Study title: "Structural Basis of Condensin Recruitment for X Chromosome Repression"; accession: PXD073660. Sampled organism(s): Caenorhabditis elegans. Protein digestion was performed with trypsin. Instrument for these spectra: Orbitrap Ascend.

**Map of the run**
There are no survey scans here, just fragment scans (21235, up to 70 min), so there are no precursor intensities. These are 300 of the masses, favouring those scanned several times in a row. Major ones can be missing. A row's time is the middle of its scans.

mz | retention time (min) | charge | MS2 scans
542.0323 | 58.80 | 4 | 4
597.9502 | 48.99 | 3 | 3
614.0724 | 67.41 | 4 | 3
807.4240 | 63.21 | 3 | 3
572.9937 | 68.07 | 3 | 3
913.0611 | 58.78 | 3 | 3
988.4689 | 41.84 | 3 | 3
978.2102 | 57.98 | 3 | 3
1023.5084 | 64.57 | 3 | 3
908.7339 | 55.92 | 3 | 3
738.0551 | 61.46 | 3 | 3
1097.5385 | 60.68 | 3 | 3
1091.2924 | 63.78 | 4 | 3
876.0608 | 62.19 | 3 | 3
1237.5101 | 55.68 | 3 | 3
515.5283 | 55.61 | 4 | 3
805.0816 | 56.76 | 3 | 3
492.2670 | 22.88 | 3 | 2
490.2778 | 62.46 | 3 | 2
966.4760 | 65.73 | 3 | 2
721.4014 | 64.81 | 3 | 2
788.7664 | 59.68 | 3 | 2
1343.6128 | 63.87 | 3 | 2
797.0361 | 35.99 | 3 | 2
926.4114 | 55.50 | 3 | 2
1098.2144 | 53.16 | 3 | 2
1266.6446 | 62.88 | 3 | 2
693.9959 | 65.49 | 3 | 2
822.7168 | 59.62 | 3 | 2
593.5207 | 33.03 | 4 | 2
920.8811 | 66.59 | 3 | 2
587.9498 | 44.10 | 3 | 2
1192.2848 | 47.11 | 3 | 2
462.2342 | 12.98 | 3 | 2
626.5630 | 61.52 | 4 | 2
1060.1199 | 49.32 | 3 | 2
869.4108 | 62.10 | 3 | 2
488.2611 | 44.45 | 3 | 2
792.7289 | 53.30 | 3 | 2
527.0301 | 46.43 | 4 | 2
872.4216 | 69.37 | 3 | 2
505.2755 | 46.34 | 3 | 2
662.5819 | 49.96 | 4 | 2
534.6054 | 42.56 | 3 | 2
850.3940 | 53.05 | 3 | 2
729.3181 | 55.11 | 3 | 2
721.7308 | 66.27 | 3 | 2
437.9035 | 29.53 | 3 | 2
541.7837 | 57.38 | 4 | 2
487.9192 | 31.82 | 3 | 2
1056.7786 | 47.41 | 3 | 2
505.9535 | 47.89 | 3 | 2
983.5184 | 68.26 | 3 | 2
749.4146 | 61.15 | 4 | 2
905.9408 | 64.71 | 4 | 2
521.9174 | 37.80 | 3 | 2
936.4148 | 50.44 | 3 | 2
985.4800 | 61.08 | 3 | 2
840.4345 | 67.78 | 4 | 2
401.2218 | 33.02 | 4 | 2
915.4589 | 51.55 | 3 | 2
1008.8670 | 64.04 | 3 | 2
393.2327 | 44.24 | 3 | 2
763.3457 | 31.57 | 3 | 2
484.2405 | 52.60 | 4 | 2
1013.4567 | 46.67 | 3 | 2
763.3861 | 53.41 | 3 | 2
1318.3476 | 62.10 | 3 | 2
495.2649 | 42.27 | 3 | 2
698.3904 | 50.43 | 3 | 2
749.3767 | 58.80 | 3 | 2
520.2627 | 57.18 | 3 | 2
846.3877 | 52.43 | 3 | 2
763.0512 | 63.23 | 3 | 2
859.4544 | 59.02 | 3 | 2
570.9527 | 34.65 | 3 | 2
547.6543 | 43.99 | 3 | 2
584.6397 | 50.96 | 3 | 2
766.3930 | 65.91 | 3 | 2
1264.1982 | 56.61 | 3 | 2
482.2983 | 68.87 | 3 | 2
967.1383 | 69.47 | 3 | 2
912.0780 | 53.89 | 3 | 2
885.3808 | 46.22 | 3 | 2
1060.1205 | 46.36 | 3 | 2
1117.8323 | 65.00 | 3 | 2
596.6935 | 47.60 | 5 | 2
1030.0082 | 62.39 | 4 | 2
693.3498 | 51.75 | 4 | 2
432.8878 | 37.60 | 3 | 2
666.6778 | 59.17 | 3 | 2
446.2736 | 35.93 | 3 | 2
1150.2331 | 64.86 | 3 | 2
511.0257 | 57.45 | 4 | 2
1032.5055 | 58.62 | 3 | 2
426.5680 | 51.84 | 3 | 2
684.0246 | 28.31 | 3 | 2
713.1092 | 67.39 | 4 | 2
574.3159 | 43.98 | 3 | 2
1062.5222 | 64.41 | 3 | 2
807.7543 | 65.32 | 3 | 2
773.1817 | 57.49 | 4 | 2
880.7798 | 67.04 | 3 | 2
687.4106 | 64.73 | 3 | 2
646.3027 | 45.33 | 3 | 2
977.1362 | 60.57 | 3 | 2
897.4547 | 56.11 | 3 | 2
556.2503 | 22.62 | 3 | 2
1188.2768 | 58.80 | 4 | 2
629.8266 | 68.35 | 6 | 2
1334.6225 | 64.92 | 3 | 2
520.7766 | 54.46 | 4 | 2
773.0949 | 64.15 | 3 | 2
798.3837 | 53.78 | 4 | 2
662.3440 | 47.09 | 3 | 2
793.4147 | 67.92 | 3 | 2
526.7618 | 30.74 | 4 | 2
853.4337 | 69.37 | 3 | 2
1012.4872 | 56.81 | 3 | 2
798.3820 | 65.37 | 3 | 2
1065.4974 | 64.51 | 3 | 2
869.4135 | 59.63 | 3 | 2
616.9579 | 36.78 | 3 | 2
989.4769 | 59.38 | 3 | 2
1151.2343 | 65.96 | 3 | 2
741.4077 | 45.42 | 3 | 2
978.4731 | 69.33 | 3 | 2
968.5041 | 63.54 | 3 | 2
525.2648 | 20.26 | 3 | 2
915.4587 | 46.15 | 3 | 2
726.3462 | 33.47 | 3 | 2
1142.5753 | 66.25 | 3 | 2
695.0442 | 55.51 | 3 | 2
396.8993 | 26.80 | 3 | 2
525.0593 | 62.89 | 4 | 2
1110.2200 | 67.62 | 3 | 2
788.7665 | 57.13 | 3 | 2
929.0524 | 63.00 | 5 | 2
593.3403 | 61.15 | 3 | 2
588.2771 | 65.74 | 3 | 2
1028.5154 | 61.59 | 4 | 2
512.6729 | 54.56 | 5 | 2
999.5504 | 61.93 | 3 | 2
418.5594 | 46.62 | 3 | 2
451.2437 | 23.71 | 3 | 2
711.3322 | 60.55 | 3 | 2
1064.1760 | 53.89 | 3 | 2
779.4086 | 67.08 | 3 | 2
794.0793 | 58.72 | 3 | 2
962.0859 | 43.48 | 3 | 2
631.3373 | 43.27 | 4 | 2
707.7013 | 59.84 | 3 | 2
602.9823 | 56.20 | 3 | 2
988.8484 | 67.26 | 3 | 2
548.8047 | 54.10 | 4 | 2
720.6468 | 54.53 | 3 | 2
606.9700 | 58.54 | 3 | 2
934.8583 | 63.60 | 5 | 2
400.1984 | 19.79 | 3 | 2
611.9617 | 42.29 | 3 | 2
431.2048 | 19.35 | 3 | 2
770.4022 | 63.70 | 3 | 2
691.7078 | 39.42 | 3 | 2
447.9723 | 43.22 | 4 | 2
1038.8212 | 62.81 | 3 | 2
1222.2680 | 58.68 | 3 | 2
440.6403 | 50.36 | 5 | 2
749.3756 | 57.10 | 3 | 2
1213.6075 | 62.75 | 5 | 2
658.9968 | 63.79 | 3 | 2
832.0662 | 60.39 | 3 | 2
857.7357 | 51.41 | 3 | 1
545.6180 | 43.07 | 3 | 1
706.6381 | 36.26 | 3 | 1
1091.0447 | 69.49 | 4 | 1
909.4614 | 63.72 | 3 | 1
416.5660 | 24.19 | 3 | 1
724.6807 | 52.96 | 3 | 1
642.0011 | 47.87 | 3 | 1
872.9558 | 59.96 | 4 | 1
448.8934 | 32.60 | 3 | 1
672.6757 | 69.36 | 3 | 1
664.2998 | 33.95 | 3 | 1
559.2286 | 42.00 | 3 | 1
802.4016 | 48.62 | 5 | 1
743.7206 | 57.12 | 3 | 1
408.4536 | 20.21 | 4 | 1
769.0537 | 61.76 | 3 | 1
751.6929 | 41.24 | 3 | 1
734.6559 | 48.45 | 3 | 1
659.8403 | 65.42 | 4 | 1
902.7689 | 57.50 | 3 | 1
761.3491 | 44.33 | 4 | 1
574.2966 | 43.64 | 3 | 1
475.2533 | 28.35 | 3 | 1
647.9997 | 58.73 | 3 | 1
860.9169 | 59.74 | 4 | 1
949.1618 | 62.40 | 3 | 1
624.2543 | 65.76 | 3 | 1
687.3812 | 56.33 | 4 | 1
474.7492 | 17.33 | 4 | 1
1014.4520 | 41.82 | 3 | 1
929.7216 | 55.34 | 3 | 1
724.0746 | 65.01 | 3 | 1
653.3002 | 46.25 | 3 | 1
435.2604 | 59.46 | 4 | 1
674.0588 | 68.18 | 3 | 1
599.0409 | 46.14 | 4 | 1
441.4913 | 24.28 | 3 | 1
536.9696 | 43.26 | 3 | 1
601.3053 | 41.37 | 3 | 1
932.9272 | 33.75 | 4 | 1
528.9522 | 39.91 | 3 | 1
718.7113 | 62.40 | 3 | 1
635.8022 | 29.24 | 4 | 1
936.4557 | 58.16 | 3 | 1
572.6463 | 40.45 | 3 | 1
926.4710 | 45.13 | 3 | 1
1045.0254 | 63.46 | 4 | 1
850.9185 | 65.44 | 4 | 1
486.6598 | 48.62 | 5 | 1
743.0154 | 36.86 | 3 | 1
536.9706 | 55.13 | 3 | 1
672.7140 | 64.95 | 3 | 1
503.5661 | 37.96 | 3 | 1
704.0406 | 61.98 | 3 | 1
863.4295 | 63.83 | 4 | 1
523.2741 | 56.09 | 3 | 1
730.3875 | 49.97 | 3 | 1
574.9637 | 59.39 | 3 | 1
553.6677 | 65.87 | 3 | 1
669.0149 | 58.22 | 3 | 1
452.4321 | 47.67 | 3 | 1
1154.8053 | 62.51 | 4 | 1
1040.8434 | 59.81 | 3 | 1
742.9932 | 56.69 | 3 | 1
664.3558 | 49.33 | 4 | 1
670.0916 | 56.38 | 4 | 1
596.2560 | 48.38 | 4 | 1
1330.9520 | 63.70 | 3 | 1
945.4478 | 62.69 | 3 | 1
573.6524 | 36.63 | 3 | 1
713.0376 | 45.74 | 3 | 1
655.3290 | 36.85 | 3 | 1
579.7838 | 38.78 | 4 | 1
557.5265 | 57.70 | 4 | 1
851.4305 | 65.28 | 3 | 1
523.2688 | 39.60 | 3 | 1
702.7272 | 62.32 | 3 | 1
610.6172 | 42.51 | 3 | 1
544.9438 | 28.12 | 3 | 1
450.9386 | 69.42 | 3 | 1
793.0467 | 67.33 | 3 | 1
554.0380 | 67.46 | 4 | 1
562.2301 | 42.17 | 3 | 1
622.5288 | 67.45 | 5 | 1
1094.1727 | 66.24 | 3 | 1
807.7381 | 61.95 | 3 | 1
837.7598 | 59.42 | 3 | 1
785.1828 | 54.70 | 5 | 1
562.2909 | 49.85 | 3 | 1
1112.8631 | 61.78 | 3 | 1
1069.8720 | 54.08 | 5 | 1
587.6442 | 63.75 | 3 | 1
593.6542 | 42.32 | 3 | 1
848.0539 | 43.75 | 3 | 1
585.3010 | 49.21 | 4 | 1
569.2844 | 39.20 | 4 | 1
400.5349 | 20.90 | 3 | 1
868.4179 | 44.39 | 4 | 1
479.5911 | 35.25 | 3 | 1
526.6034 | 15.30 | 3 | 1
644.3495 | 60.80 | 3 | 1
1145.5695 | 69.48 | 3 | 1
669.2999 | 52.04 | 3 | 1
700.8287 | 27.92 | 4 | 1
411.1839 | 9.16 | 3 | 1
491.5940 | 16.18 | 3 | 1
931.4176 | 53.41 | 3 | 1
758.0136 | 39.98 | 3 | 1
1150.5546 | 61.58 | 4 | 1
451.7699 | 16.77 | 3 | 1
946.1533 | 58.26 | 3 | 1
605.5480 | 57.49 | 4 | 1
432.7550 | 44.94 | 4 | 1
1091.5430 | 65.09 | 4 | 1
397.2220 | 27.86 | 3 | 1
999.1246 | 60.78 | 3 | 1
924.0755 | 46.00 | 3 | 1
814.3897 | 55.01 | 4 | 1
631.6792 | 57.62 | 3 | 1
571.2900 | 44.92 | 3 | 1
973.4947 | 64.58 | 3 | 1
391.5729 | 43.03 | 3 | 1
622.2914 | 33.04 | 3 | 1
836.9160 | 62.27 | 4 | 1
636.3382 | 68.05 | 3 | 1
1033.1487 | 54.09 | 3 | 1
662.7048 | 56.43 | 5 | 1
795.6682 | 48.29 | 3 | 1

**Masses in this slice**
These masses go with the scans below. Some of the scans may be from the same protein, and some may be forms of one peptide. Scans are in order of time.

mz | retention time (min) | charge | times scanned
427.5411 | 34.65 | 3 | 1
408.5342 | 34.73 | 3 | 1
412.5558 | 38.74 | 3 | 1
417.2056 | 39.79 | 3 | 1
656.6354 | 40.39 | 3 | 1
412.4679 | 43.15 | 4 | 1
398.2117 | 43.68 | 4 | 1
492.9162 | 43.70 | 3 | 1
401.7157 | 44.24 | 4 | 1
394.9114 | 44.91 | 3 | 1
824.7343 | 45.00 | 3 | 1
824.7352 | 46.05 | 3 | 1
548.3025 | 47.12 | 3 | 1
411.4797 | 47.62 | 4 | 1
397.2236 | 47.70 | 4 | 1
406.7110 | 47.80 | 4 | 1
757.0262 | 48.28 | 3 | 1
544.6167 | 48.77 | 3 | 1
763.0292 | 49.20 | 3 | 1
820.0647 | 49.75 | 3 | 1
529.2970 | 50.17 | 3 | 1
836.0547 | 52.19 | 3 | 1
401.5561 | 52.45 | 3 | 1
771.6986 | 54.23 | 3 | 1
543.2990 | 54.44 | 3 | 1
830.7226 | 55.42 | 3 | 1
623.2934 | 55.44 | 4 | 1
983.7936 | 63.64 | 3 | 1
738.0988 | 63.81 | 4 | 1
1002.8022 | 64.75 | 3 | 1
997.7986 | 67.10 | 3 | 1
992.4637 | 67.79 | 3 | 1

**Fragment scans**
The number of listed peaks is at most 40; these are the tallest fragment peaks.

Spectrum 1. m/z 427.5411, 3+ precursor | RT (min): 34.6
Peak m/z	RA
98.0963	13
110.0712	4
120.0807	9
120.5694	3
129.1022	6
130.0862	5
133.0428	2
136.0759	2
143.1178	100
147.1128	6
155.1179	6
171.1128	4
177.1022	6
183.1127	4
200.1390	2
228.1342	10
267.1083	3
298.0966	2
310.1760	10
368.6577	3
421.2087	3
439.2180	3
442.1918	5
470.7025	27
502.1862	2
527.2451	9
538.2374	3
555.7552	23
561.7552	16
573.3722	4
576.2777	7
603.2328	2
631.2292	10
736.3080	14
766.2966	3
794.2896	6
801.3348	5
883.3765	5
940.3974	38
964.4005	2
Peak labels:
y1 147.1128
y2 310.1760
y3 439.2180
y4 576.2777
y5 736.3080
y5^2+ 368.6577
y6 883.3765
y6^2+ 442.1918
y7 940.3974
y7^2+ 470.7025
y8^2+ 527.2451
y9^2+ 555.7552
b1 171.1128
b2 228.1342
y1-H2O 129.1022
y1-NH3 130.0862
y3-H2O 421.2087
a1 143.1178
a2 200.1390
int(HE) 267.1083
int(C[+57.0215]H) 298.0966
int(GFC[+57.0215]H) 502.1862
H immonium 110.0712
F immonium 120.0807
C(cam) immonium 133.0428
Y immonium 136.0759
Likeliest peptide: [+57.0215]-IGIGFC[+57.0215]HEYK (confidence 85%); something unlisted (confidence 15%)

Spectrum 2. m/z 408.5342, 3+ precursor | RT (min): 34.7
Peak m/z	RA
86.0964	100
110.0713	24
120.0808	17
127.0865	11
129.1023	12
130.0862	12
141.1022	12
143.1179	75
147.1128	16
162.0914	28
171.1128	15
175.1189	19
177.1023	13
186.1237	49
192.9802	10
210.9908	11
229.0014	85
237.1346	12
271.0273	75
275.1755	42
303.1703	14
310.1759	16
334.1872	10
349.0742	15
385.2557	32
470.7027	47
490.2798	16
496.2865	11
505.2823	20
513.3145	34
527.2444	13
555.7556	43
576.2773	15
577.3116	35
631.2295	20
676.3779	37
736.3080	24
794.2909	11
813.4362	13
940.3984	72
Compared with scan 1, the neutral mass is about 57.02 Da lighter. The peaks in common include scan 1's y1, y2, y4, y5, y7, y7^2+, y8^2+ and y9^2+. Shifted by that mass: that scan's b2 to 171.1128.
Peak labels:
y1 147.1128
y2 310.1759
y4 576.2773
y5 736.3080
y7 940.3984
y7^2+ 470.7027
y8^2+ 527.2444
y9^2+ 555.7556
b2 171.1128
y1-H2O 129.1023
y1-NH3 130.0862
a2 143.1179
L/I immonium 86.0964
H immonium 110.0713
F immonium 120.0808
Likeliest peptide: IGIGFC[+57.0215]HEYK (confidence 99%)

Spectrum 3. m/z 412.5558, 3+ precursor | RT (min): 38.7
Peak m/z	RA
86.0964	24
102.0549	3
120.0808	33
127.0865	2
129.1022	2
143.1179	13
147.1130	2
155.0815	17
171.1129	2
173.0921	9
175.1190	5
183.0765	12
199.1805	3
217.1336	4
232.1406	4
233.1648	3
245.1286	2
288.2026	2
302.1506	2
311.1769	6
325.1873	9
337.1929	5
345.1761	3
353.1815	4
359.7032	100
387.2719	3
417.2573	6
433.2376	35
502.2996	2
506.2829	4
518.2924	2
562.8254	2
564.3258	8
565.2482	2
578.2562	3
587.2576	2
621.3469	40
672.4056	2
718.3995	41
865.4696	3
Peak labels:
y1 175.1190
y2 232.1406
y3 417.2573
y4 564.3258
y5 621.3469
y5^2+ 311.1769
y6 718.3995
y6^2+ 359.7032
y7 865.4696
y7^2+ 433.2376
y9^2+ 518.2924
b2-H2O 183.0765
b4-H2O 353.1815
a1 102.0549
a2 173.0921
int(PG-CO) 127.0865
int(GL-CO) 143.1179
int(PG) 155.0815
int(GL) 171.1129
int(FP-CO) 217.1336
int(FP) 245.1286
int(FPG) 302.1506
L/I immonium 86.0964
F immonium 120.0808
Likeliest peptide: EAGLFPGFK[+57.0215]GR (confidence 90%)

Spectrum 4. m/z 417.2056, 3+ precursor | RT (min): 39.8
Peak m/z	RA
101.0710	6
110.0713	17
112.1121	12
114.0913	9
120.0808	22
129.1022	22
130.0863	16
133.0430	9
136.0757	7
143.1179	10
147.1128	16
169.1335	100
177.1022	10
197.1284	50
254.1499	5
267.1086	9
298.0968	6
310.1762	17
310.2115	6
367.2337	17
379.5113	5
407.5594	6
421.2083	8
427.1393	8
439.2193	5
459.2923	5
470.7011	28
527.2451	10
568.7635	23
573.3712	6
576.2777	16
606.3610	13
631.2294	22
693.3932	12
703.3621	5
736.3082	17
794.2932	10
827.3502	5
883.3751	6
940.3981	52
Relative to scan 2, the neutral mass is about 26.01 Da heavier. The peaks in common include that scan's y1, y2, y4, y5, y7, y7^2+ and y8^2+. Moved by the same mass: scan 2's b2 to 197.1284.
Peak labels:
y1 147.1128
y2 310.1762
y3 439.2193
y4 576.2777
y5 736.3082
y6 883.3751
y7 940.3981
y7^2+ 470.7011
y8^2+ 527.2451
b2 197.1284
b3 310.2115
b4 367.2337
y1-H2O 129.1022
y1-NH3 130.0863
y3-H2O 421.2083
a1 112.1121
a2 169.1335
int(HE) 267.1086
int(C[+57.0215]H) 298.0968
int(C[+57.0215]HE) 427.1393
H immonium 110.0713
F immonium 120.0808
C(cam) immonium 133.0430
Y immonium 136.0757
Likeliest peptide: [+26.0157]-IGIGFC[+57.0215]HEYK (confidence 60%); something unlisted (confidence 40%)

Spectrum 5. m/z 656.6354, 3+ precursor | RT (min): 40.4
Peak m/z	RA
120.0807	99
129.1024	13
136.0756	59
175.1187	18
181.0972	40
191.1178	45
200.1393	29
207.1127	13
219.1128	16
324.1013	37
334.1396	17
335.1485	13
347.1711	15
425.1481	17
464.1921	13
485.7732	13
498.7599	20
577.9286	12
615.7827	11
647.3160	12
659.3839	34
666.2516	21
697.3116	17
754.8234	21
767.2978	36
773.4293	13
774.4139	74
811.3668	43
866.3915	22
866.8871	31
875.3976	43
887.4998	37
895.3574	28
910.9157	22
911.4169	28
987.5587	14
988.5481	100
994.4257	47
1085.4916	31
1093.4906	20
Peak labels:
y1 175.1187
y2 335.1485
y3 464.1921
y5 666.2516
y6 767.2978
y7 895.3574
y8 994.4257
y9 1093.4906
y10^2+ 615.7827
y11^2+ 697.3116
y12^2+ 754.8234
y13^2+ 811.3668
y15^2+ 910.9157
b2 219.1128
b3 347.1711
b7 875.3976
y14-H2O^2+ 866.3915
y14-NH3^2+ 866.8871
a2 191.1178
F immonium 120.0807
Y immonium 136.0756
y15^2+ 13C 911.4169
Likeliest peptide: FAQLDYHVVQTSDEC[+57.0215]R (confidence 99%)

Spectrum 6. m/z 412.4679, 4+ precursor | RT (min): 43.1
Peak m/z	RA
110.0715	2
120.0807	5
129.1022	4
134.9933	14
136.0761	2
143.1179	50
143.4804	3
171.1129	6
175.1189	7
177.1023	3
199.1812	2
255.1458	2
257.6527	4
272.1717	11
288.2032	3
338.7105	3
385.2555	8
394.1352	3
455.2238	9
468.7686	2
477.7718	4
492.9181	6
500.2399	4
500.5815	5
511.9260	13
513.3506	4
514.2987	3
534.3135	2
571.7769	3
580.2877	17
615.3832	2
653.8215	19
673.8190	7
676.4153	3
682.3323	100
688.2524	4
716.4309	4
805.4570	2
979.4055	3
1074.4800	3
Peak labels: none
Likeliest peptide: unknown

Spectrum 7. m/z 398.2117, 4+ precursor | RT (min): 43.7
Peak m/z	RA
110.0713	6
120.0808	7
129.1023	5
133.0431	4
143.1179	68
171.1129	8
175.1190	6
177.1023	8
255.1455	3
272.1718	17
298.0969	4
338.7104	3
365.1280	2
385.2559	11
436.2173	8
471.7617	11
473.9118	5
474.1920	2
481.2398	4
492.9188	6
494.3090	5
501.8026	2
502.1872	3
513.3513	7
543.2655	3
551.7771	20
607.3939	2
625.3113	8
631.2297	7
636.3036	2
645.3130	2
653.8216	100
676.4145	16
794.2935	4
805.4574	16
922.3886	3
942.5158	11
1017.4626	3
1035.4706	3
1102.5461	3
Compared with scan 2, the neutral mass is about 366.24 Da heavier. Shared peaks include that scan's b2. Shifted by that mass, divided by the ion's charge: scan 2's y1 to 513.3513 (y4 here), y2 to 676.4145 (y5 here), y4 to 942.5158 (y7 here), y5 to 1102.5461 (y8 here), y7^2+ to 653.8216 (y10^2+ here).
Peak labels:
y1 175.1190
y2 272.1718
y3 385.2559
y4 513.3513
y5 676.4145
y5^2+ 338.7104
y6 805.4574
y7 942.5158
y7^2+ 471.7617
y8 1102.5461
y8^2+ 551.7771
y9^2+ 625.3113
y10^2+ 653.8216
y10^3+ 436.2173
y11^3+ 473.9118
y12^3+ 492.9188
b2 171.1129
y2-NH3 255.1455
y8-NH3^2+ 543.2655
y10-NH3^2+ 645.3130
a2 143.1179
int(C[+57.0215]H) 298.0969
int(GFC[+57.0215]) 365.1280
int(GFC[+57.0215]H) 502.1872
H immonium 110.0713
F immonium 120.0808
C(cam) immonium 133.0431
Likeliest peptide: IGIGFC[+57.0215]HEYKLPR (confidence 99%)

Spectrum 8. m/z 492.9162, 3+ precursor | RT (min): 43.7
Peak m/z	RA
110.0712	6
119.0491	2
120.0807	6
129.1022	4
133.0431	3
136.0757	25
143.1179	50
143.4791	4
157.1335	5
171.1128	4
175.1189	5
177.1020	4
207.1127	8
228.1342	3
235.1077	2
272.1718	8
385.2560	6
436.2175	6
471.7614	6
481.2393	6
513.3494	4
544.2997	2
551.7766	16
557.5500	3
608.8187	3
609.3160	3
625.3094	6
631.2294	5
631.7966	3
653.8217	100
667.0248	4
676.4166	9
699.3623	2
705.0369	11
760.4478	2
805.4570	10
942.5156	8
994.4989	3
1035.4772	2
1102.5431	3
Compared with scan 7, the neutral mass is about 113.09 Da lighter. The peaks in common include that scan's y6, y7, y7^2+, y8, y8^2+, y9^2+, y10^2+ and y10^3+.
Peak labels:
y1 175.1189
y2 272.1718
y3 385.2560
y4 513.3494
y5 676.4166
y6 805.4570
y7 942.5156
y7^2+ 471.7614
y8 1102.5431
y8^2+ 551.7766
y9^2+ 625.3094
y10^2+ 653.8217
y10^3+ 436.2175
b2 171.1128
b3 228.1342
a2 143.1179
H immonium 110.0712
F immonium 120.0807
C(cam) immonium 133.0431
Y immonium 136.0757
Likeliest peptide: GIGFC[+57.0215]HEYKLPR (confidence 90%)

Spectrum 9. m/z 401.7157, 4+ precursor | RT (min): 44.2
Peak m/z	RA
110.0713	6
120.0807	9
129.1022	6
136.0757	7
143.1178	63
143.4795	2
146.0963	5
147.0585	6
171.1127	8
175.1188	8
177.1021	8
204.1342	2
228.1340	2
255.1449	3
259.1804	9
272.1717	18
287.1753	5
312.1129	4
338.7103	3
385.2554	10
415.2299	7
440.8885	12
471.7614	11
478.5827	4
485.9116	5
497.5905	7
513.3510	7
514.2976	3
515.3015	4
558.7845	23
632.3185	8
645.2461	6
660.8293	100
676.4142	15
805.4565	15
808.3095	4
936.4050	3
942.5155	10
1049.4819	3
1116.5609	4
Relative to scan 7, the neutral mass is about 14.02 Da heavier. Shared peaks include that scan's y2, y3, y4, y5, y5^2+, y6, y7 and y7^2+. Moved by the same mass, divided by the ion's charge: that scan's y8 to 1116.5609, y8^2+ to 558.7845, y9^2+ to 632.3185, y10^2+ to 660.8293, y10^3+ to 440.8885.
Peak labels:
y1 175.1188
y2 272.1717
y3 385.2554
y4 513.3510
y5 676.4142
y5^2+ 338.7103
y6 805.4565
y7 942.5155
y7^2+ 471.7614
y8 1116.5609
y8^2+ 558.7845
y9^2+ 632.3185
y10^2+ 660.8293
y10^3+ 440.8885
y11^3+ 478.5827
y12^3+ 497.5905
b2 171.1127
y2-NH3 255.1449
a2 143.1178
int(GIG) 228.1340
int(C[+71.0371]H) 312.1129
H immonium 110.0713
F immonium 120.0807
Y immonium 136.0757
Likeliest peptide: IGIGFC[+71.0371]HEYKLPR (confidence 90%)

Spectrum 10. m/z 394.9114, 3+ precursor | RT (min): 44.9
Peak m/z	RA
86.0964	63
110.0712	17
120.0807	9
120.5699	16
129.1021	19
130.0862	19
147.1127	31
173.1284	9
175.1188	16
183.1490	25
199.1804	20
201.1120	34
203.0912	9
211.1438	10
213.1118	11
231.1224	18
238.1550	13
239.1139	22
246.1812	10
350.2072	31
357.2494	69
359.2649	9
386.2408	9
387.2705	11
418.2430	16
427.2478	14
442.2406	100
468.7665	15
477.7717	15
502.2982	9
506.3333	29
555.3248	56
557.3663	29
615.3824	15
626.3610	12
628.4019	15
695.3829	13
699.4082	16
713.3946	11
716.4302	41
Peak labels:
y1 147.1127
y3 357.2494
y5 557.3663
y6 628.4019
b4 442.2406
b5 555.3248
b6 626.3610
b7 713.3946
y1-H2O 129.1021
y1-NH3 130.0862
b4-NH3^2+ 213.1118
b7-H2O 695.3829
int(IP-CO) 183.1490
int(IP) 211.1438
L/I immonium 86.0964
Likeliest peptide: RLGDLASIPIK (confidence 99%)

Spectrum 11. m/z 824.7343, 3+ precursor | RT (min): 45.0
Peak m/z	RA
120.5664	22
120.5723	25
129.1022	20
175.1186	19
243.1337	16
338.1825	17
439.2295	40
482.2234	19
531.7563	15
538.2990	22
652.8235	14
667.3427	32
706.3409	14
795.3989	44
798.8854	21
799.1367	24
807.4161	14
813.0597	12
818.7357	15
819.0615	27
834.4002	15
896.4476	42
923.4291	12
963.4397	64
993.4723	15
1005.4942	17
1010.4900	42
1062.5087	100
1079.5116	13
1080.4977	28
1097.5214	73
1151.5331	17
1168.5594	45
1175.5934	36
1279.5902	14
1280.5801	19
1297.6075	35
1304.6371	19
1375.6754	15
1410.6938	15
Peak labels:
y1 175.1186
y2 338.1825
y3 439.2295
y4 538.2990
y5 667.3427
y6 795.3989
y7 896.4476
y8 1010.4900
y9 1097.5214
y10 1168.5594
y11 1297.6075
y12 1410.6938
b5 706.3409
b6 834.4002
b7 963.4397
b7^2+ 482.2234
b8 1062.5087
b8^2+ 531.7563
b9 1175.5934
b10 1304.6371
b10^2+ 652.8235
b11 1375.6754
y8-NH3 993.4723
y9-H2O 1079.5116
y9-NH3 1080.4977
y10-NH3 1151.5331
y11-H2O 1279.5902
y11-NH3 1280.5801
precursor-H2O^3+ 818.7357
precursor-NH3^3+ 819.0615
int(EL) 243.1337
Likeliest peptide: KYELD[+57.0215]QEVIEASNTQEVTYR (confidence 30%); KYE[+57.0215]LDQEVIEASNTQEVTYR (confidence 30%); K[+57.0215]YELDQEVIEASNTQEVTYR (confidence 10%); something unlisted (confidence 30%)

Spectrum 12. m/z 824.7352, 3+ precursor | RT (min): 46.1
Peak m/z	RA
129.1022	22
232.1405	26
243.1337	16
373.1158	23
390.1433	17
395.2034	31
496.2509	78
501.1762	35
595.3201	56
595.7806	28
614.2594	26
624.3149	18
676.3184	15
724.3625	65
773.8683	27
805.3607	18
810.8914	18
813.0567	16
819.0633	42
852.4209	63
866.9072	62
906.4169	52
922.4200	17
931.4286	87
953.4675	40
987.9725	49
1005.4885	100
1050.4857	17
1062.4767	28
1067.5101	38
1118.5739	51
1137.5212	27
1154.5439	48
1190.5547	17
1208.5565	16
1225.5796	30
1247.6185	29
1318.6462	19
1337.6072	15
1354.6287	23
Peak labels: none
Likeliest peptide: unidentified

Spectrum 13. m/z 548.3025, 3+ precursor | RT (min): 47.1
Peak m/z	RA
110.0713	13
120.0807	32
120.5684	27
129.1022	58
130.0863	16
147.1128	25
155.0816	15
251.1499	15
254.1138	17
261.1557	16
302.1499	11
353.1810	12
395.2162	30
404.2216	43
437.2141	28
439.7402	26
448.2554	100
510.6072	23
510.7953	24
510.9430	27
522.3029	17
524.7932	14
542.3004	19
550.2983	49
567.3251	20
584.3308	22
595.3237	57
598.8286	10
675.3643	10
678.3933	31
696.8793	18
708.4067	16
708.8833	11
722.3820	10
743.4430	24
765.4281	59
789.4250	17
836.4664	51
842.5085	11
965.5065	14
Peak labels:
y1 147.1128
y4 448.2554
y5 595.3237
y6 708.4067
y7 765.4281
y8 836.4664
y9 965.5065
y12^2+ 696.8793
y13^3+ 510.6072
b2 251.1499
b3 437.2141
b4 550.2983
b5 678.3933
b6^2+ 404.2216
b7^2+ 439.7402
b9^2+ 524.7932
b12^2+ 675.3643
y1-H2O 129.1022
y1-NH3 130.0863
b6-H2O 789.4250
b6-H2O^2+ 395.2162
a4 522.3029
precursor-H2O^3+ 542.3004
int(PG) 155.0816
int(FPG) 302.1499
H immonium 110.0713
F immonium 120.0807
y13^3+ 13C 510.9430
Likeliest peptide: LHE[+57.0215]LKEAGLFPGFK (confidence 80%); [+57.0215]-LHELKEAGLFPGFK (confidence 10%)

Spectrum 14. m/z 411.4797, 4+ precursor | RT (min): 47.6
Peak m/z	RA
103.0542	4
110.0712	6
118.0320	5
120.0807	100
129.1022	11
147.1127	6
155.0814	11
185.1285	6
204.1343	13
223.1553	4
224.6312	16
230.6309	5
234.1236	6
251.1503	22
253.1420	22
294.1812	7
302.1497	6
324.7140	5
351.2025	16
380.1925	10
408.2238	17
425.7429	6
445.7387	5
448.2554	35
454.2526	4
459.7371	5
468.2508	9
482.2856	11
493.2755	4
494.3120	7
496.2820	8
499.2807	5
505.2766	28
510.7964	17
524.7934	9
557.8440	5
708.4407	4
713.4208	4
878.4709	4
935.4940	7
Peak labels:
y1 147.1127
y2 294.1812
y3 351.2025
y4 448.2554
y4^2+ 224.6312
b2 251.1503
b3 380.1925
b4 493.2755
b7 878.4709
b8 935.4940
b8^2+ 468.2508
b9^2+ 524.7934
y1-H2O 129.1022
b8-NH3^2+ 459.7371
a2 223.1553
int(PG) 155.0814
int(FPG) 302.1497
H immonium 110.0712
F immonium 120.0807
Likeliest peptide: LHELK[+57.0215]EAGLFPGFK (confidence 50%); LHELKE[+57.0215]AGLFPGFK (confidence 20%); something unlisted (confidence 30%)

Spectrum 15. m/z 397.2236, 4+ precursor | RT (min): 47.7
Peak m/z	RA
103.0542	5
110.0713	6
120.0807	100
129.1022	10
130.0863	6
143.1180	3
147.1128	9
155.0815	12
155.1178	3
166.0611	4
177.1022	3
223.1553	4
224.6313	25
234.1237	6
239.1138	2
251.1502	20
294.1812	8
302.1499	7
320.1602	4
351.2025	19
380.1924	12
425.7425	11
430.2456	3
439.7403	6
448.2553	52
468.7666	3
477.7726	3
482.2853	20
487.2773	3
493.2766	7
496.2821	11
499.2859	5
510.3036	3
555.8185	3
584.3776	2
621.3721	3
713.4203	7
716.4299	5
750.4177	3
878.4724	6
Peak labels:
y1 147.1128
y2 294.1812
y3 351.2025
y4 448.2553
y4^2+ 224.6313
b2 251.1502
b3 380.1924
b4 493.2766
b5 621.3721
b6 750.4177
b8 878.4724
b8^2+ 439.7403
b9^2+ 496.2821
y1-H2O 129.1022
y1-NH3 130.0863
y4-H2O 430.2456
b9-H2O^2+ 487.2773
a2 223.1553
int(PG) 155.0815
int(FPG) 302.1499
H immonium 110.0713
F immonium 120.0807
Likeliest peptide: LHELKEAGLFPGFK (confidence 99%)

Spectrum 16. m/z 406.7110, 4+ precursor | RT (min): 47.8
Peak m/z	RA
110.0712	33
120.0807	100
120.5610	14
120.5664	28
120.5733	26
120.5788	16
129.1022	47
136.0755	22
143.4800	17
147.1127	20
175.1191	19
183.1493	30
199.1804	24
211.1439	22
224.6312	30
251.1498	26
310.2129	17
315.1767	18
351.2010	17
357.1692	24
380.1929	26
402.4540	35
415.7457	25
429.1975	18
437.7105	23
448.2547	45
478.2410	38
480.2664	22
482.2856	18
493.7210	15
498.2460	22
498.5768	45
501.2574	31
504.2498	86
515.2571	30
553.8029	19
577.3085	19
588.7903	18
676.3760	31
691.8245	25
Compared with scan 15, this peptide measures about 37.95 Da heavier. Recurring here: that scan's b2, b3, y1, y3, y4 and y4^2+. Shifted by that mass, divided by the ion's charge: that scan's b9^2+ to 515.2571.
Peak labels:
y1 147.1127
y3 351.2010
y4 448.2547
y4^2+ 224.6312
y13^3+ 504.2498
b2 251.1498
b3 380.1929
b9^2+ 515.2571
b10^2+ 588.7903
y1-H2O 129.1022
y9-NH3^2+ 493.7210
precursor-NH3^4+ 402.4540
H immonium 110.0712
F immonium 120.0807
Likeliest peptide: LHELKEAGLFPGFK and a calcium ion in place of two protons (+37.947 Da), position not fixed by the fragments (confidence 90%)

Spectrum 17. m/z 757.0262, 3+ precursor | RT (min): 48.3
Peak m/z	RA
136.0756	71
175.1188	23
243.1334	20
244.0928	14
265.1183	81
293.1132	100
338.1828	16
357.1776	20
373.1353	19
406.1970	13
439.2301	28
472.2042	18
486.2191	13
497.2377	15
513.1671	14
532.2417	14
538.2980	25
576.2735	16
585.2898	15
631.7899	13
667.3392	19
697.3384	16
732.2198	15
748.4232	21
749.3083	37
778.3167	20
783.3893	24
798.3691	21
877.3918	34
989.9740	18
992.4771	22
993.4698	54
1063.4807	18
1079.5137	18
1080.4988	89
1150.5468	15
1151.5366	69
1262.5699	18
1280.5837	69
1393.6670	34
Peak labels:
y1 175.1188
y2 338.1828
y3 439.2301
y4 538.2980
y5 667.3392
y8 992.4771
y9 1079.5137
y10 1150.5468
b2 293.1132
b3 406.1970
b7 877.3918
y11-NH3 1262.5699
y11-NH3^2+ 631.7899
a2 265.1183
int(EL) 243.1334
int(DQ) 244.0928
int(LDQ) 357.1776
int(DQE) 373.1353
int(DQEV) 472.2042
int(ELDQ) 486.2191
Y immonium 136.0756
Likeliest peptide: YELDQEVIEASNT[-18.0106]QEVTYR (confidence 80%); something unlisted (confidence 20%)

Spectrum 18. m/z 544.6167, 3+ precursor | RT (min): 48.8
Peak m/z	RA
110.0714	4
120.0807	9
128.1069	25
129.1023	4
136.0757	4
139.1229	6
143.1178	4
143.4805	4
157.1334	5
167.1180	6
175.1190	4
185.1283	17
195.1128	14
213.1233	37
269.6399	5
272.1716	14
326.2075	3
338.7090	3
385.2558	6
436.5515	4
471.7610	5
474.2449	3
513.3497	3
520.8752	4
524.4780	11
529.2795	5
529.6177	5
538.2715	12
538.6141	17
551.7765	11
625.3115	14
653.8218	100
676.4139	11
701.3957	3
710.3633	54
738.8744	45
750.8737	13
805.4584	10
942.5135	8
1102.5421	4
Compared with scan 7, this peptide measures about 42.01 Da heavier. The peaks in common include scan 7's y5^2+, y6, y7, y7^2+, y8, y8^2+, y9^2+ and y10^2+. Shifted by that mass: scan 7's b2 to 213.1233.
Peak labels:
y1 175.1190
y2 272.1716
y3 385.2558
y4 513.3497
y5 676.4139
y5^2+ 338.7090
y6 805.4584
y7 942.5135
y7^2+ 471.7610
y8 1102.5421
y8^2+ 551.7765
y9^2+ 625.3115
y10^2+ 653.8218
y11^2+ 710.3633
y12^2+ 738.8744
b2 213.1233
b3 326.2075
b2-H2O 195.1128
a1 128.1069
a2 185.1283
precursor-H2O^3+ 538.6141
H immonium 110.0714
F immonium 120.0807
Y immonium 136.0757
Likeliest peptide: [+42.0106]-IGIGFC[+57.0215]HEYKLPR (confidence 85%); something unlisted (confidence 15%)

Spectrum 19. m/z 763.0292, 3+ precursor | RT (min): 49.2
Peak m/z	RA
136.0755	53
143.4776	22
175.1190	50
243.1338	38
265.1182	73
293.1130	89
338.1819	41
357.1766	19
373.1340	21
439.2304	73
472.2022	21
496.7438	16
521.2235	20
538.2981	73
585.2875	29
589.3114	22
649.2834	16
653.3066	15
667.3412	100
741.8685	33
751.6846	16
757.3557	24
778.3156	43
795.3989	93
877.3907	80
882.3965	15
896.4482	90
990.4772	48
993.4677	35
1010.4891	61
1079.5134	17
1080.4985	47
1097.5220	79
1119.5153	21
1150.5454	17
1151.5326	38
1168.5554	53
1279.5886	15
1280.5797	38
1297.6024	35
Peak labels:
y1 175.1190
y2 338.1819
y3 439.2304
y4 538.2981
y5 667.3412
y6 795.3989
y7 896.4482
y8 1010.4891
y9 1097.5220
y10 1168.5554
y11 1297.6024
b2 293.1130
b4 521.2235
b5 649.2834
b7 877.3907
b8 990.4772
b9 1119.5153
y8-NH3 993.4677
y8-H2O^2+ 496.7438
y9-H2O 1079.5134
y9-NH3 1080.4985
y10-H2O 1150.5454
y10-NH3 1151.5326
y11-H2O 1279.5886
y11-NH3 1280.5797
a2 265.1182
precursor-NH3^3+ 757.3557
int(EL) 243.1338
int(LDQ) 357.1766
int(DQE) 373.1340
int(DQEV) 472.2022
Y immonium 136.0755
Likeliest peptide: YELDQEVIEASNTQEVTYR (confidence 99%)

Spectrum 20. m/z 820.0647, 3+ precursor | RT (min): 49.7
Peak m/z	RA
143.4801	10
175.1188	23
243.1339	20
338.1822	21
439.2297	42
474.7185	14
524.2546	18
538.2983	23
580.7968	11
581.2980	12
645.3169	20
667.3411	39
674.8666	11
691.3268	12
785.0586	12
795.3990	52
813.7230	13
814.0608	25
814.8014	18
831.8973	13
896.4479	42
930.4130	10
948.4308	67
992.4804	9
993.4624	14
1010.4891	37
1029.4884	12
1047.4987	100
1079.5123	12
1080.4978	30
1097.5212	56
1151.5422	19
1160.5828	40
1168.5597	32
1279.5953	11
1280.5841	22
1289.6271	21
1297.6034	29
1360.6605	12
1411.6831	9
Compared with scan 19, this peptide measures about 171.11 Da heavier. The peaks in common include that scan's y4, y5, y6, y7, y8, y9, y10 and y11.
Peak labels:
y1 175.1188
y2 338.1822
y3 439.2297
y4 538.2983
y5 667.3411
y6 795.3990
y7 896.4479
y8 1010.4891
y9 1097.5212
y10 1168.5597
y11 1297.6034
b9^2+ 581.2980
y8-H2O 992.4804
y8-NH3 993.4624
y9-H2O 1079.5123
y9-NH3 1080.4978
y10-NH3 1151.5422
y11-H2O 1279.5953
y11-NH3 1280.5841
precursor-H2O^3+ 814.0608
int(EL) 243.1339
Likeliest peptide: [+43.0058]-KYELDQEVIEASNTQEVTYR (confidence 70%); K[+43.0058]YELDQEVIEASNTQEVTYR (confidence 15%)

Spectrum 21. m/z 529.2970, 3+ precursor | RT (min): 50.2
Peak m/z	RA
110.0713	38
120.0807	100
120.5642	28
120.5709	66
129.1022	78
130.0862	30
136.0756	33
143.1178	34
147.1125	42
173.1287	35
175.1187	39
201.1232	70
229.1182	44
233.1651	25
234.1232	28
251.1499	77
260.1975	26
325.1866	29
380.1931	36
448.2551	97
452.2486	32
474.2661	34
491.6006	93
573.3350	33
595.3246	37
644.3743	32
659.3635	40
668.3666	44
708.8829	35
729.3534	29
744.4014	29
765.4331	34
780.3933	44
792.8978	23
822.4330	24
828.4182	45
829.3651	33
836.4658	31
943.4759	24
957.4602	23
The same neutral mass as scan 15, in a different charge state, but 2 min later. Recurring here: scan 15's b2, b3, y1 and y4.
Peak labels:
y1 147.1125
y4 448.2551
y5 595.3246
y7 765.4331
y8 836.4658
y12^2+ 668.3666
y13^3+ 491.6006
b2 251.1499
b3 380.1931
y1-H2O 129.1022
y1-NH3 130.0862
y12-H2O^2+ 659.3635
H immonium 110.0713
F immonium 120.0807
Likeliest peptide: LHELKEAGLFPGFK (confidence 99%)

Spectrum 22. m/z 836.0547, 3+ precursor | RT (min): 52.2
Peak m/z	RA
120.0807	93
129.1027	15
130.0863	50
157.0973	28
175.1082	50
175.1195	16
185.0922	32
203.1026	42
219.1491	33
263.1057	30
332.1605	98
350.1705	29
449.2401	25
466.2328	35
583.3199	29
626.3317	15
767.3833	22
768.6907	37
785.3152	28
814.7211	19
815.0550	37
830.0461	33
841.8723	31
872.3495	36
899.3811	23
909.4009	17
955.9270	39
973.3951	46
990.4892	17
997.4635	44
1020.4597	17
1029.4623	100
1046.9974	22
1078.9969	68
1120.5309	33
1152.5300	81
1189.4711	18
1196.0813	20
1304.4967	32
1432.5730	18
Peak labels:
y4 466.2328
y7 785.3152
y8 872.3495
y9 973.3951
y11 1189.4711
y12 1304.4967
y15^2+ 841.8723
y16^2+ 899.3811
y17^2+ 955.9270
y18^2+ 1029.4623
y19^2+ 1078.9969
y20^2+ 1152.5300
y20^3+ 768.6907
b2 203.1026
b3 350.1705
b4 449.2401
b13^2+ 767.3833
y1-H2O 129.1027
y1-NH3 130.0863
y9-CH4SO 909.4009
y18-CH4SO^2+ 997.4635
y18-H2O^2+ 1020.4597
y19-CH4SO^2+ 1046.9974
y20-CH4SO^2+ 1120.5309
b2-H2O 185.0922
b3-H2O 332.1605
a2 175.1082
precursor-CH4SO^3+ 814.7211
precursor-H2O^3+ 830.0461
F immonium 120.0807
precursor-CH4SO^3+ 13C 815.0550
Likeliest peptide: TTFVFLDHLKDTDTSGM[+15.9949]DSTMK (confidence 98%)

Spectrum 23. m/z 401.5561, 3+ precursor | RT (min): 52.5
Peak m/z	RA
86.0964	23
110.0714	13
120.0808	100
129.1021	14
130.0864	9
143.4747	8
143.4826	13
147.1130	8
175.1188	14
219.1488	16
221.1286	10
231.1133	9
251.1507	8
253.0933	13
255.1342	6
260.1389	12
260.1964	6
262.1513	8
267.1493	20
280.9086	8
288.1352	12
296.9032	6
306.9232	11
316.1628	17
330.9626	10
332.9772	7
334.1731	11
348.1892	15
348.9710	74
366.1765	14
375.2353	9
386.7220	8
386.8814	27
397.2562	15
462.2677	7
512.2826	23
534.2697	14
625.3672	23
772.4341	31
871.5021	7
Peak labels:
y1 147.1130
y2 260.1964
y3 397.2562
y4 512.2826
y5 625.3672
y6 772.4341
y6^2+ 386.7220
y7 871.5021
y1-H2O 129.1021
y1-NH3 130.0864
int(HL) 251.1507
int(DH) 253.0933
int(TFV) 348.1892
int(LDH) 366.1765
L/I immonium 86.0964
H immonium 110.0714
F immonium 120.0808
Likeliest peptide: T[-18.0106]TFVFLDHLK (confidence 45%); TT[-18.0106]FVFLDHLK (confidence 45%)

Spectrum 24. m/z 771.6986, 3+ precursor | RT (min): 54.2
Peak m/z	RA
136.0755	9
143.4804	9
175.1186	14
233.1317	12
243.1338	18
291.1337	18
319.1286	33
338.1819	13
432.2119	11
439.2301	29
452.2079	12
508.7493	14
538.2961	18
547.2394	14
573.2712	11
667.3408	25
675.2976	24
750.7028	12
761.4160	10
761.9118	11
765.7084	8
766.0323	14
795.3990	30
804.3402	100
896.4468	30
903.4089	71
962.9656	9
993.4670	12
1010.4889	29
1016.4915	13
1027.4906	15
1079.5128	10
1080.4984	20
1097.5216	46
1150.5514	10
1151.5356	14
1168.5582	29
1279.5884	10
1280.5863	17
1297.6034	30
Compared with scan 19, this peptide measures about 26.01 Da heavier. Shared peaks include that scan's y4, y5, y6, y7, y8, y9, y10 and y11. Moved by the same mass: that scan's b2 to 319.1286, b4 to 547.2394, b5 to 675.2976, b7 to 903.4089, b8 to 1016.4915.
Peak labels:
y1 175.1186
y2 338.1819
y3 439.2301
y4 538.2961
y5 667.3408
y6 795.3990
y7 896.4468
y8 1010.4889
y9 1097.5216
y10 1168.5582
y11 1297.6034
b2 319.1286
b3 432.2119
b4 547.2394
b5 675.2976
b6 804.3402
b7 903.4089
b8 1016.4915
y8-NH3 993.4670
y9-H2O 1079.5128
y9-NH3 1080.4984
y10-H2O 1150.5514
y10-NH3 1151.5356
y11-H2O 1279.5884
a2 291.1337
precursor-NH3^3+ 766.0323
int(EL) 243.1338
Y immonium 136.0755
Likeliest peptide: [+26.0157]-YELDQEVIEASNTQEVTYR (confidence 85%); something unlisted (confidence 15%)

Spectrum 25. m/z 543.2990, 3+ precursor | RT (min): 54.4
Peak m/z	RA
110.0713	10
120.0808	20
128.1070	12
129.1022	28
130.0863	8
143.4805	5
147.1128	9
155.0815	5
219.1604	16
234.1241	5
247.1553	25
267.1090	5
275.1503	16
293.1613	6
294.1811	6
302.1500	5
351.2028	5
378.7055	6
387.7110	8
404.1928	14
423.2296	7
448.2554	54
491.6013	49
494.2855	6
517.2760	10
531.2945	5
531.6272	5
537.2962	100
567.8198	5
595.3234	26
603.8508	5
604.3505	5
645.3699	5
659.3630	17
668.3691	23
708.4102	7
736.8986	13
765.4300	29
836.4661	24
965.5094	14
Compared with scan 21, the neutral mass is about 42.01 Da heavier. The peaks in common include scan 21's y1, y4, y5, y7, y8, y12^2+ and y13^3+. Moved by the same mass: that scan's b2 to 293.1613.
Peak labels:
y1 147.1128
y2 294.1811
y3 351.2028
y4 448.2554
y5 595.3234
y6 708.4102
y7 765.4300
y8 836.4661
y9 965.5094
y11^2+ 603.8508
y12^2+ 668.3691
y13^2+ 736.8986
y13^3+ 491.6013
b2 293.1613
y1-H2O 129.1022
y1-NH3 130.0863
y12-H2O^2+ 659.3630
b2-H2O 275.1503
b3-H2O 404.1928
b4-H2O 517.2760
b5-H2O 645.3699
b6-H2O^2+ 387.7110
b7-H2O^2+ 423.2296
a1 128.1070
precursor-H2O^3+ 537.2962
int(PG) 155.0815
int(HE) 267.1090
int(FPG) 302.1500
H immonium 110.0713
F immonium 120.0808
y11^2+ 13C 604.3505
Likeliest peptide: [+42.0106]-LHELKEAGLFPGFK (confidence 85%); something unlisted (confidence 15%)

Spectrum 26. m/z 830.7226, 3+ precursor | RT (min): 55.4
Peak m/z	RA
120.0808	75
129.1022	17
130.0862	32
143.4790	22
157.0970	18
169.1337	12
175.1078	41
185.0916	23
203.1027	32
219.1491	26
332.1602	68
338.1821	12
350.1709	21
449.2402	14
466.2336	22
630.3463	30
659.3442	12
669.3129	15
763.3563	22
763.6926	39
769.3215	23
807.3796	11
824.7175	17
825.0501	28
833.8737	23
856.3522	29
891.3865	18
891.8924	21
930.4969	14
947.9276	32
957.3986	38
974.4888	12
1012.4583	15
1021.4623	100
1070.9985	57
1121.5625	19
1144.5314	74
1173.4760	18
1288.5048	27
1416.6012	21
Compared with scan 22, the neutral mass is about 16.00 Da lighter. Recurring here: scan 22's b2, b3, b4 and y4. Shifted by that mass: that scan's y7 to 769.3215, y8 to 856.3522, y9 to 957.3986, y11 to 1173.4760, y12 to 1288.5048.
Peak labels:
y4 466.2336
y7 769.3215
y8 856.3522
y9 957.3986
y11 1173.4760
y12 1288.5048
y13 1416.6012
y15^2+ 833.8737
y16^2+ 891.3865
y17^2+ 947.9276
y18^2+ 1021.4623
y19^2+ 1070.9985
y20^2+ 1144.5314
y20^3+ 763.3563
b2 203.1027
b3 350.1709
b4 449.2402
b11^2+ 659.3442
y1-H2O 129.1022
y1-NH3 130.0862
y18-H2O^2+ 1012.4583
b2-H2O 185.0916
b3-H2O 332.1602
a2 175.1078
precursor-H2O^3+ 824.7175
precursor-NH3^3+ 825.0501
F immonium 120.0808
y20^3+ 13C 763.6926
y16^2+ 13C 891.8924
Likeliest peptide: TTFVFLDHLKDTDTSGMDSTMK (confidence 99%)

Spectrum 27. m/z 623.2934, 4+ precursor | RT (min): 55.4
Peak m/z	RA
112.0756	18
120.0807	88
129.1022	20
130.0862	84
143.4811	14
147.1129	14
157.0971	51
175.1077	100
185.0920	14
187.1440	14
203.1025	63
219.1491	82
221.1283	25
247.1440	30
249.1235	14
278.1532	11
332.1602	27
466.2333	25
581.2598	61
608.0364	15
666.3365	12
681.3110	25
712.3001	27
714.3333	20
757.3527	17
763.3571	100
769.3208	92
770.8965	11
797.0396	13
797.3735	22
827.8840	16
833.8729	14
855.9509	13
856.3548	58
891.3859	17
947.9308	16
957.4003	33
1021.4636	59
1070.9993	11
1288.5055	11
Same neutral mass as scan 26, in a different charge state and at about the same time. Recurring here: that scan's y9, y12, y15^2+, y16^2+, y17^2+, y18^2+, y19^2+ and y20^3+.
Peak labels:
y1 147.1129
y2 278.1532
y4 466.2333
y5 581.2598
y6 712.3001
y7 769.3208
y8 856.3548
y9 957.4003
y12 1288.5055
y15^2+ 833.8729
y16^2+ 891.3859
y17^2+ 947.9308
y18^2+ 1021.4636
y18^3+ 681.3110
y19^2+ 1070.9993
y19^3+ 714.3333
y20^3+ 763.3571
y21^3+ 797.0396
b2 203.1025
y1-H2O 129.1022
y1-NH3 130.0862
b2-H2O 185.0920
b3-H2O 332.1602
a2 175.1077
int(FV-CO) 219.1491
int(TF-CO) 221.1283
int(FV) 247.1440
int(TF) 249.1235
F immonium 120.0807
y21^3+ 13C 797.3735
Likeliest peptide: TTFVFLDHLKDTDTSGMDSTMK (confidence 99%)

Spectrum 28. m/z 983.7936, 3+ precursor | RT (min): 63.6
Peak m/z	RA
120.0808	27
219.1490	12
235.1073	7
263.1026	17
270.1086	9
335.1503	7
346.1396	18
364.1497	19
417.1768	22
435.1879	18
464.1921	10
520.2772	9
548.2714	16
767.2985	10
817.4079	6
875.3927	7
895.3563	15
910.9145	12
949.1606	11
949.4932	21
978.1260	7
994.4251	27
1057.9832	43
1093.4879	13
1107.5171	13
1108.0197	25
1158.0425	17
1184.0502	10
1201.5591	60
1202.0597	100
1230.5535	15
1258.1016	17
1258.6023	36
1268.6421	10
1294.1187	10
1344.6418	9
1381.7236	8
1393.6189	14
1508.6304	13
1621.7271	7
Against scan 5, this peptide measures about 981.47 Da heavier. Recurring here: scan 5's y2, y3, y6, y7, y8, y9 and y15^2+.
Peak labels:
y2 335.1503
y3 464.1921
y6 767.2985
y7 895.3563
y8 994.4251
y9 1093.4879
y10 1230.5535
y11 1393.6189
y12 1508.6304
y13 1621.7271
y14^2+ 875.3927
y15^2+ 910.9145
y17^2+ 1057.9832
y18^2+ 1107.5171
y19^2+ 1158.0425
y20^2+ 1201.5591
y21^2+ 1258.1016
b2 263.1026
b3 364.1497
b4 435.1879
b5 548.2714
b3-H2O 346.1396
b4-H2O 417.1768
b8-H2O 817.4079
a2 235.1073
a5 520.2772
precursor-NH3^3+ 978.1260
F immonium 120.0808
y18^2+ 13C 1108.0197
y20^2+ 13C 1202.0597
y21^2+ 13C 1258.6023
Likeliest peptide: FDTAISTVFFAQLDYHVVQTSDEC[+57.0215]R (confidence 99%)

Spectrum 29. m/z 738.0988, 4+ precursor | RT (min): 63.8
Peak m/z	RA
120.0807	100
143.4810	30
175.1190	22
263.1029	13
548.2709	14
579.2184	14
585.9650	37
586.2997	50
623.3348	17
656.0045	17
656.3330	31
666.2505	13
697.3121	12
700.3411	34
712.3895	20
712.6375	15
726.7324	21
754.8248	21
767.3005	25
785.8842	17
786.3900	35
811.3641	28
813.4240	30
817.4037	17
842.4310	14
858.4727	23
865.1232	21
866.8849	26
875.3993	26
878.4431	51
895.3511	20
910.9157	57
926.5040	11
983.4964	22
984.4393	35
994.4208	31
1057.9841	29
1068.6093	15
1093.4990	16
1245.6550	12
The same neutral mass as scan 28, in a different charge state and at about the same time. Shared peaks include scan 28's b5, y6, y7, y8, y9, y14^2+, y15^2+ and y17^2+.
Peak labels:
y1 175.1190
y4 579.2184
y5 666.2505
y6 767.3005
y7 895.3511
y8 994.4208
y9 1093.4990
y11^2+ 697.3121
y12^2+ 754.8248
y13^2+ 811.3641
y14^2+ 875.3993
y15^2+ 910.9157
y17^2+ 1057.9841
b2 263.1029
b5 548.2709
y14-NH3^2+ 866.8849
b8-H2O 817.4037
F immonium 120.0807
Likeliest peptide: FDTAISTVFFAQLDYHVVQTSDEC[+57.0215]R (confidence 99%)

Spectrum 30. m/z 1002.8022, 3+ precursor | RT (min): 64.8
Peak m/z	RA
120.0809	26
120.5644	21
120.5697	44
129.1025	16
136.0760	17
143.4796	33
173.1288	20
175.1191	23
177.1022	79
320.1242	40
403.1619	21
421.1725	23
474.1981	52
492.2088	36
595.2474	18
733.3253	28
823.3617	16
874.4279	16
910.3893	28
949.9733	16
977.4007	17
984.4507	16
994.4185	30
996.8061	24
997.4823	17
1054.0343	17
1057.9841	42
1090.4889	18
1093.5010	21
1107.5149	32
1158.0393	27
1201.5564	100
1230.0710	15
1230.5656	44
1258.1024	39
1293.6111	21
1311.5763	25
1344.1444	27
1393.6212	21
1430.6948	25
Against scan 29, this peptide measures about 57.02 Da heavier. Recurring here: scan 29's y1, y8, y9 and y17^2+. Moved by the same mass: that scan's b2 to 320.1242.
Peak labels:
y1 175.1191
y8 994.4185
y9 1093.5010
y10 1230.5656
y11 1393.6212
y16^2+ 984.4507
y17^2+ 1057.9841
y18^2+ 1107.5149
y19^2+ 1158.0393
y20^2+ 1201.5564
y21^2+ 1258.1024
y22^2+ 1293.6111
y23^2+ 1344.1444
b2 320.1242
b3 421.1725
b4 492.2088
y8-NH3 977.4007
b3-H2O 403.1619
b4-H2O 474.1981
b8-H2O 874.4279
a1 177.1022
precursor-H2O^3+ 996.8061
F immonium 120.0809
Y immonium 136.0760
Likeliest peptide: [+57.0215]-FDTAISTVFFAQLDYHVVQTSDEC[+57.0215]R (confidence 60%); FD[+57.0215]TAISTVFFAQLDYHVVQTSDEC[+57.0215]R (confidence 15%); something unlisted (confidence 25%)

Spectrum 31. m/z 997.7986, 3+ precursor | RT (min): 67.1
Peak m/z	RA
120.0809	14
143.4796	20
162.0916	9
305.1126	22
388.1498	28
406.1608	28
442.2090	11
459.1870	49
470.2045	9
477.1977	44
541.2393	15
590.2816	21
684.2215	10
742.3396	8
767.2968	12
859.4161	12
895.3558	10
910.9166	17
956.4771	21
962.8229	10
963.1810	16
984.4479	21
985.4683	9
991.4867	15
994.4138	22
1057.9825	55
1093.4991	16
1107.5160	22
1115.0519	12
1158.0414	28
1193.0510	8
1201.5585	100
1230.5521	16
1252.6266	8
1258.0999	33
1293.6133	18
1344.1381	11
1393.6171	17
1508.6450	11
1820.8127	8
Relative to scan 29, this peptide measures about 42.01 Da heavier. The peaks in common include scan 29's y6, y7, y9, y15^2+ and y17^2+. Shifted by that mass: scan 29's b2 to 305.1126, b5 to 590.2816.
Peak labels:
y6 767.2968
y7 895.3558
y9 1093.4991
y10 1230.5521
y11 1393.6171
y12 1508.6450
y15 1820.8127
y15^2+ 910.9166
y16^2+ 984.4479
y17^2+ 1057.9825
y18^2+ 1107.5160
y19^2+ 1158.0414
y20^2+ 1201.5585
y21^2+ 1258.0999
y22^2+ 1293.6133
y23^2+ 1344.1381
b2 305.1126
b3 406.1608
b4 477.1977
b5 590.2816
y20-NH3^2+ 1193.0510
b3-H2O 388.1498
b4-H2O 459.1870
b8-H2O 859.4161
a1 162.0916
F immonium 120.0809
Likeliest peptide: [+42.0106]-FDTAISTVFFAQLDYHVVQTSDEC[+57.0215]R (confidence 90%)

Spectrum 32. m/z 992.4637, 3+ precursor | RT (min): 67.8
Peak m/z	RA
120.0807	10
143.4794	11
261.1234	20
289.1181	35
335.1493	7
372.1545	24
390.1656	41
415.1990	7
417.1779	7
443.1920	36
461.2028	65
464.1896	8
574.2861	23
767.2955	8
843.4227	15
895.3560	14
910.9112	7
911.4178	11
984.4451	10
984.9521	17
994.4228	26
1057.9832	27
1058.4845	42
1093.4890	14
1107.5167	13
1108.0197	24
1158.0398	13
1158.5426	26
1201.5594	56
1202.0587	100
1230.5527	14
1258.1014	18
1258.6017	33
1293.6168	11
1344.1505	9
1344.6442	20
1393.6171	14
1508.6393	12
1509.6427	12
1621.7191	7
Compared with scan 29, this peptide measures about 26.00 Da heavier. The peaks in common include that scan's y6, y7, y8, y9, y15^2+ and y17^2+. Shifted by that mass: that scan's b5 to 574.2861.
Peak labels:
y2 335.1493
y3 464.1896
y6 767.2955
y7 895.3560
y8 994.4228
y9 1093.4890
y10 1230.5527
y11 1393.6171
y12 1508.6393
y13 1621.7191
y15^2+ 910.9112
y16^2+ 984.4451
y17^2+ 1057.9832
y18^2+ 1107.5167
y19^2+ 1158.0398
y20^2+ 1201.5594
y21^2+ 1258.1014
y22^2+ 1293.6168
y23^2+ 1344.1505
b2 289.1181
b3 390.1656
b4 461.2028
b5 574.2861
b3-H2O 372.1545
b4-H2O 443.1920
b8-H2O 843.4227
a2 261.1234
F immonium 120.0807
y15^2+ 13C 911.4178
y16^2+ 13C 984.9521
y17^2+ 13C 1058.4845
y18^2+ 13C 1108.0197
y19^2+ 13C 1158.5426
y20^2+ 13C 1202.0587
y21^2+ 13C 1258.6017
y23^2+ 13C 1344.6442
y12 13C 1509.6427
Likeliest peptide: [+26.0157]-FDTAISTVFFAQLDYHVVQTSDEC[+57.0215]R (confidence 90%)

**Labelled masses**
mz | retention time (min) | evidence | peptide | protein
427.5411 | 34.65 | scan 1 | [+57.0215]-IGIGFC[+57.0215]HEYK | dpy-27
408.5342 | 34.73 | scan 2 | IGIGFC[+57.0215]HEYK | dpy-27
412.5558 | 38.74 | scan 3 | EAGLFPGFK[+57.0215]GR | dpy-27
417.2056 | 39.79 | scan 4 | [+26.0157]-IGIGFC[+57.0215]HEYK (uncertain) | dpy-27, if the peptide is right
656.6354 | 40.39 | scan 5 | FAQLDYHVVQTSDEC[+57.0215]R | dpy-27
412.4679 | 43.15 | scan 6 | unassigned | -
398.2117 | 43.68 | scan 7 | IGIGFC[+57.0215]HEYKLPR | dpy-27
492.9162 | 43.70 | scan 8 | GIGFC[+57.0215]HEYKLPR | dpy-27
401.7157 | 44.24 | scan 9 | IGIGFC[+71.0371]HEYKLPR | dpy-27
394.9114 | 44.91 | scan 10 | RLGDLASIPIK | dpy-27
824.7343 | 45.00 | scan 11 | KYELD[+57.0215]QEVIEASNTQEVTYR (only a guess) | dpy-27, if the peptide is right
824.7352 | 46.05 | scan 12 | unassigned | -
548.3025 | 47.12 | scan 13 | LHE[+57.0215]LKEAGLFPGFK (site uncertain) | dpy-27
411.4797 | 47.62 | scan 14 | LHELK[+57.0215]EAGLFPGFK (uncertain) | dpy-27, if the peptide is right
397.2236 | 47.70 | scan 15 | LHELKEAGLFPGFK | dpy-27
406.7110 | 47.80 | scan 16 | LHELKEAGLFPGFK + a calcium ion in place of two protons (+37.947 Da) (site open) | dpy-27
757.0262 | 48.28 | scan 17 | YELDQEVIEASNT[-18.0106]QEVTYR (uncertain) | dpy-27, if the peptide is right
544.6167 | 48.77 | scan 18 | [+42.0106]-IGIGFC[+57.0215]HEYKLPR | dpy-27
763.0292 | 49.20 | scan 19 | YELDQEVIEASNTQEVTYR | dpy-27
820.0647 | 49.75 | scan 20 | [+43.0058]-KYELDQEVIEASNTQEVTYR (site uncertain) | dpy-27
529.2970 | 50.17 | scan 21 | LHELKEAGLFPGFK | dpy-27
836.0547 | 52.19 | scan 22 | TTFVFLDHLKDTDTSGM[+15.9949]DSTMK | dpy-27
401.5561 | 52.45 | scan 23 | T[-18.0106]TFVFLDHLK (site uncertain) | dpy-27
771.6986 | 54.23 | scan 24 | [+26.0157]-YELDQEVIEASNTQEVTYR | dpy-27
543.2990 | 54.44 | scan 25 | [+42.0106]-LHELKEAGLFPGFK | dpy-27
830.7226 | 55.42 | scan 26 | TTFVFLDHLKDTDTSGMDSTMK | dpy-27
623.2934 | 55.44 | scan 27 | TTFVFLDHLKDTDTSGMDSTMK | dpy-27
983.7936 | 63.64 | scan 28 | FDTAISTVFFAQLDYHVVQTSDEC[+57.0215]R | dpy-27
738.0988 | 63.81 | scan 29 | FDTAISTVFFAQLDYHVVQTSDEC[+57.0215]R | dpy-27
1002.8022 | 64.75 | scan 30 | [+57.0215]-FDTAISTVFFAQLDYHVVQTSDEC[+57.0215]R (uncertain) | dpy-27, if the peptide is right
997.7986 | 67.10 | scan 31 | [+42.0106]-FDTAISTVFFAQLDYHVVQTSDEC[+57.0215]R | dpy-27
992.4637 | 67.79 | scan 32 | [+26.0157]-FDTAISTVFFAQLDYHVVQTSDEC[+57.0215]R | dpy-27

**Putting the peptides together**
- Scans 1, 2, 3, 5, 7, 8, 9, 10, 13, 15, 16, 18, 19, 20, 21, 22, 23, 24, 25, 26, 27, 28, 29, 31 and 32: 12 peptides of Chromosome condensation protein dpy-27 (dpy-27, P48996). These scans cover residues 585-604 and 611-696 of its 1469 residues. Scans 4, 11, 14, 17 and 30 may belong here too.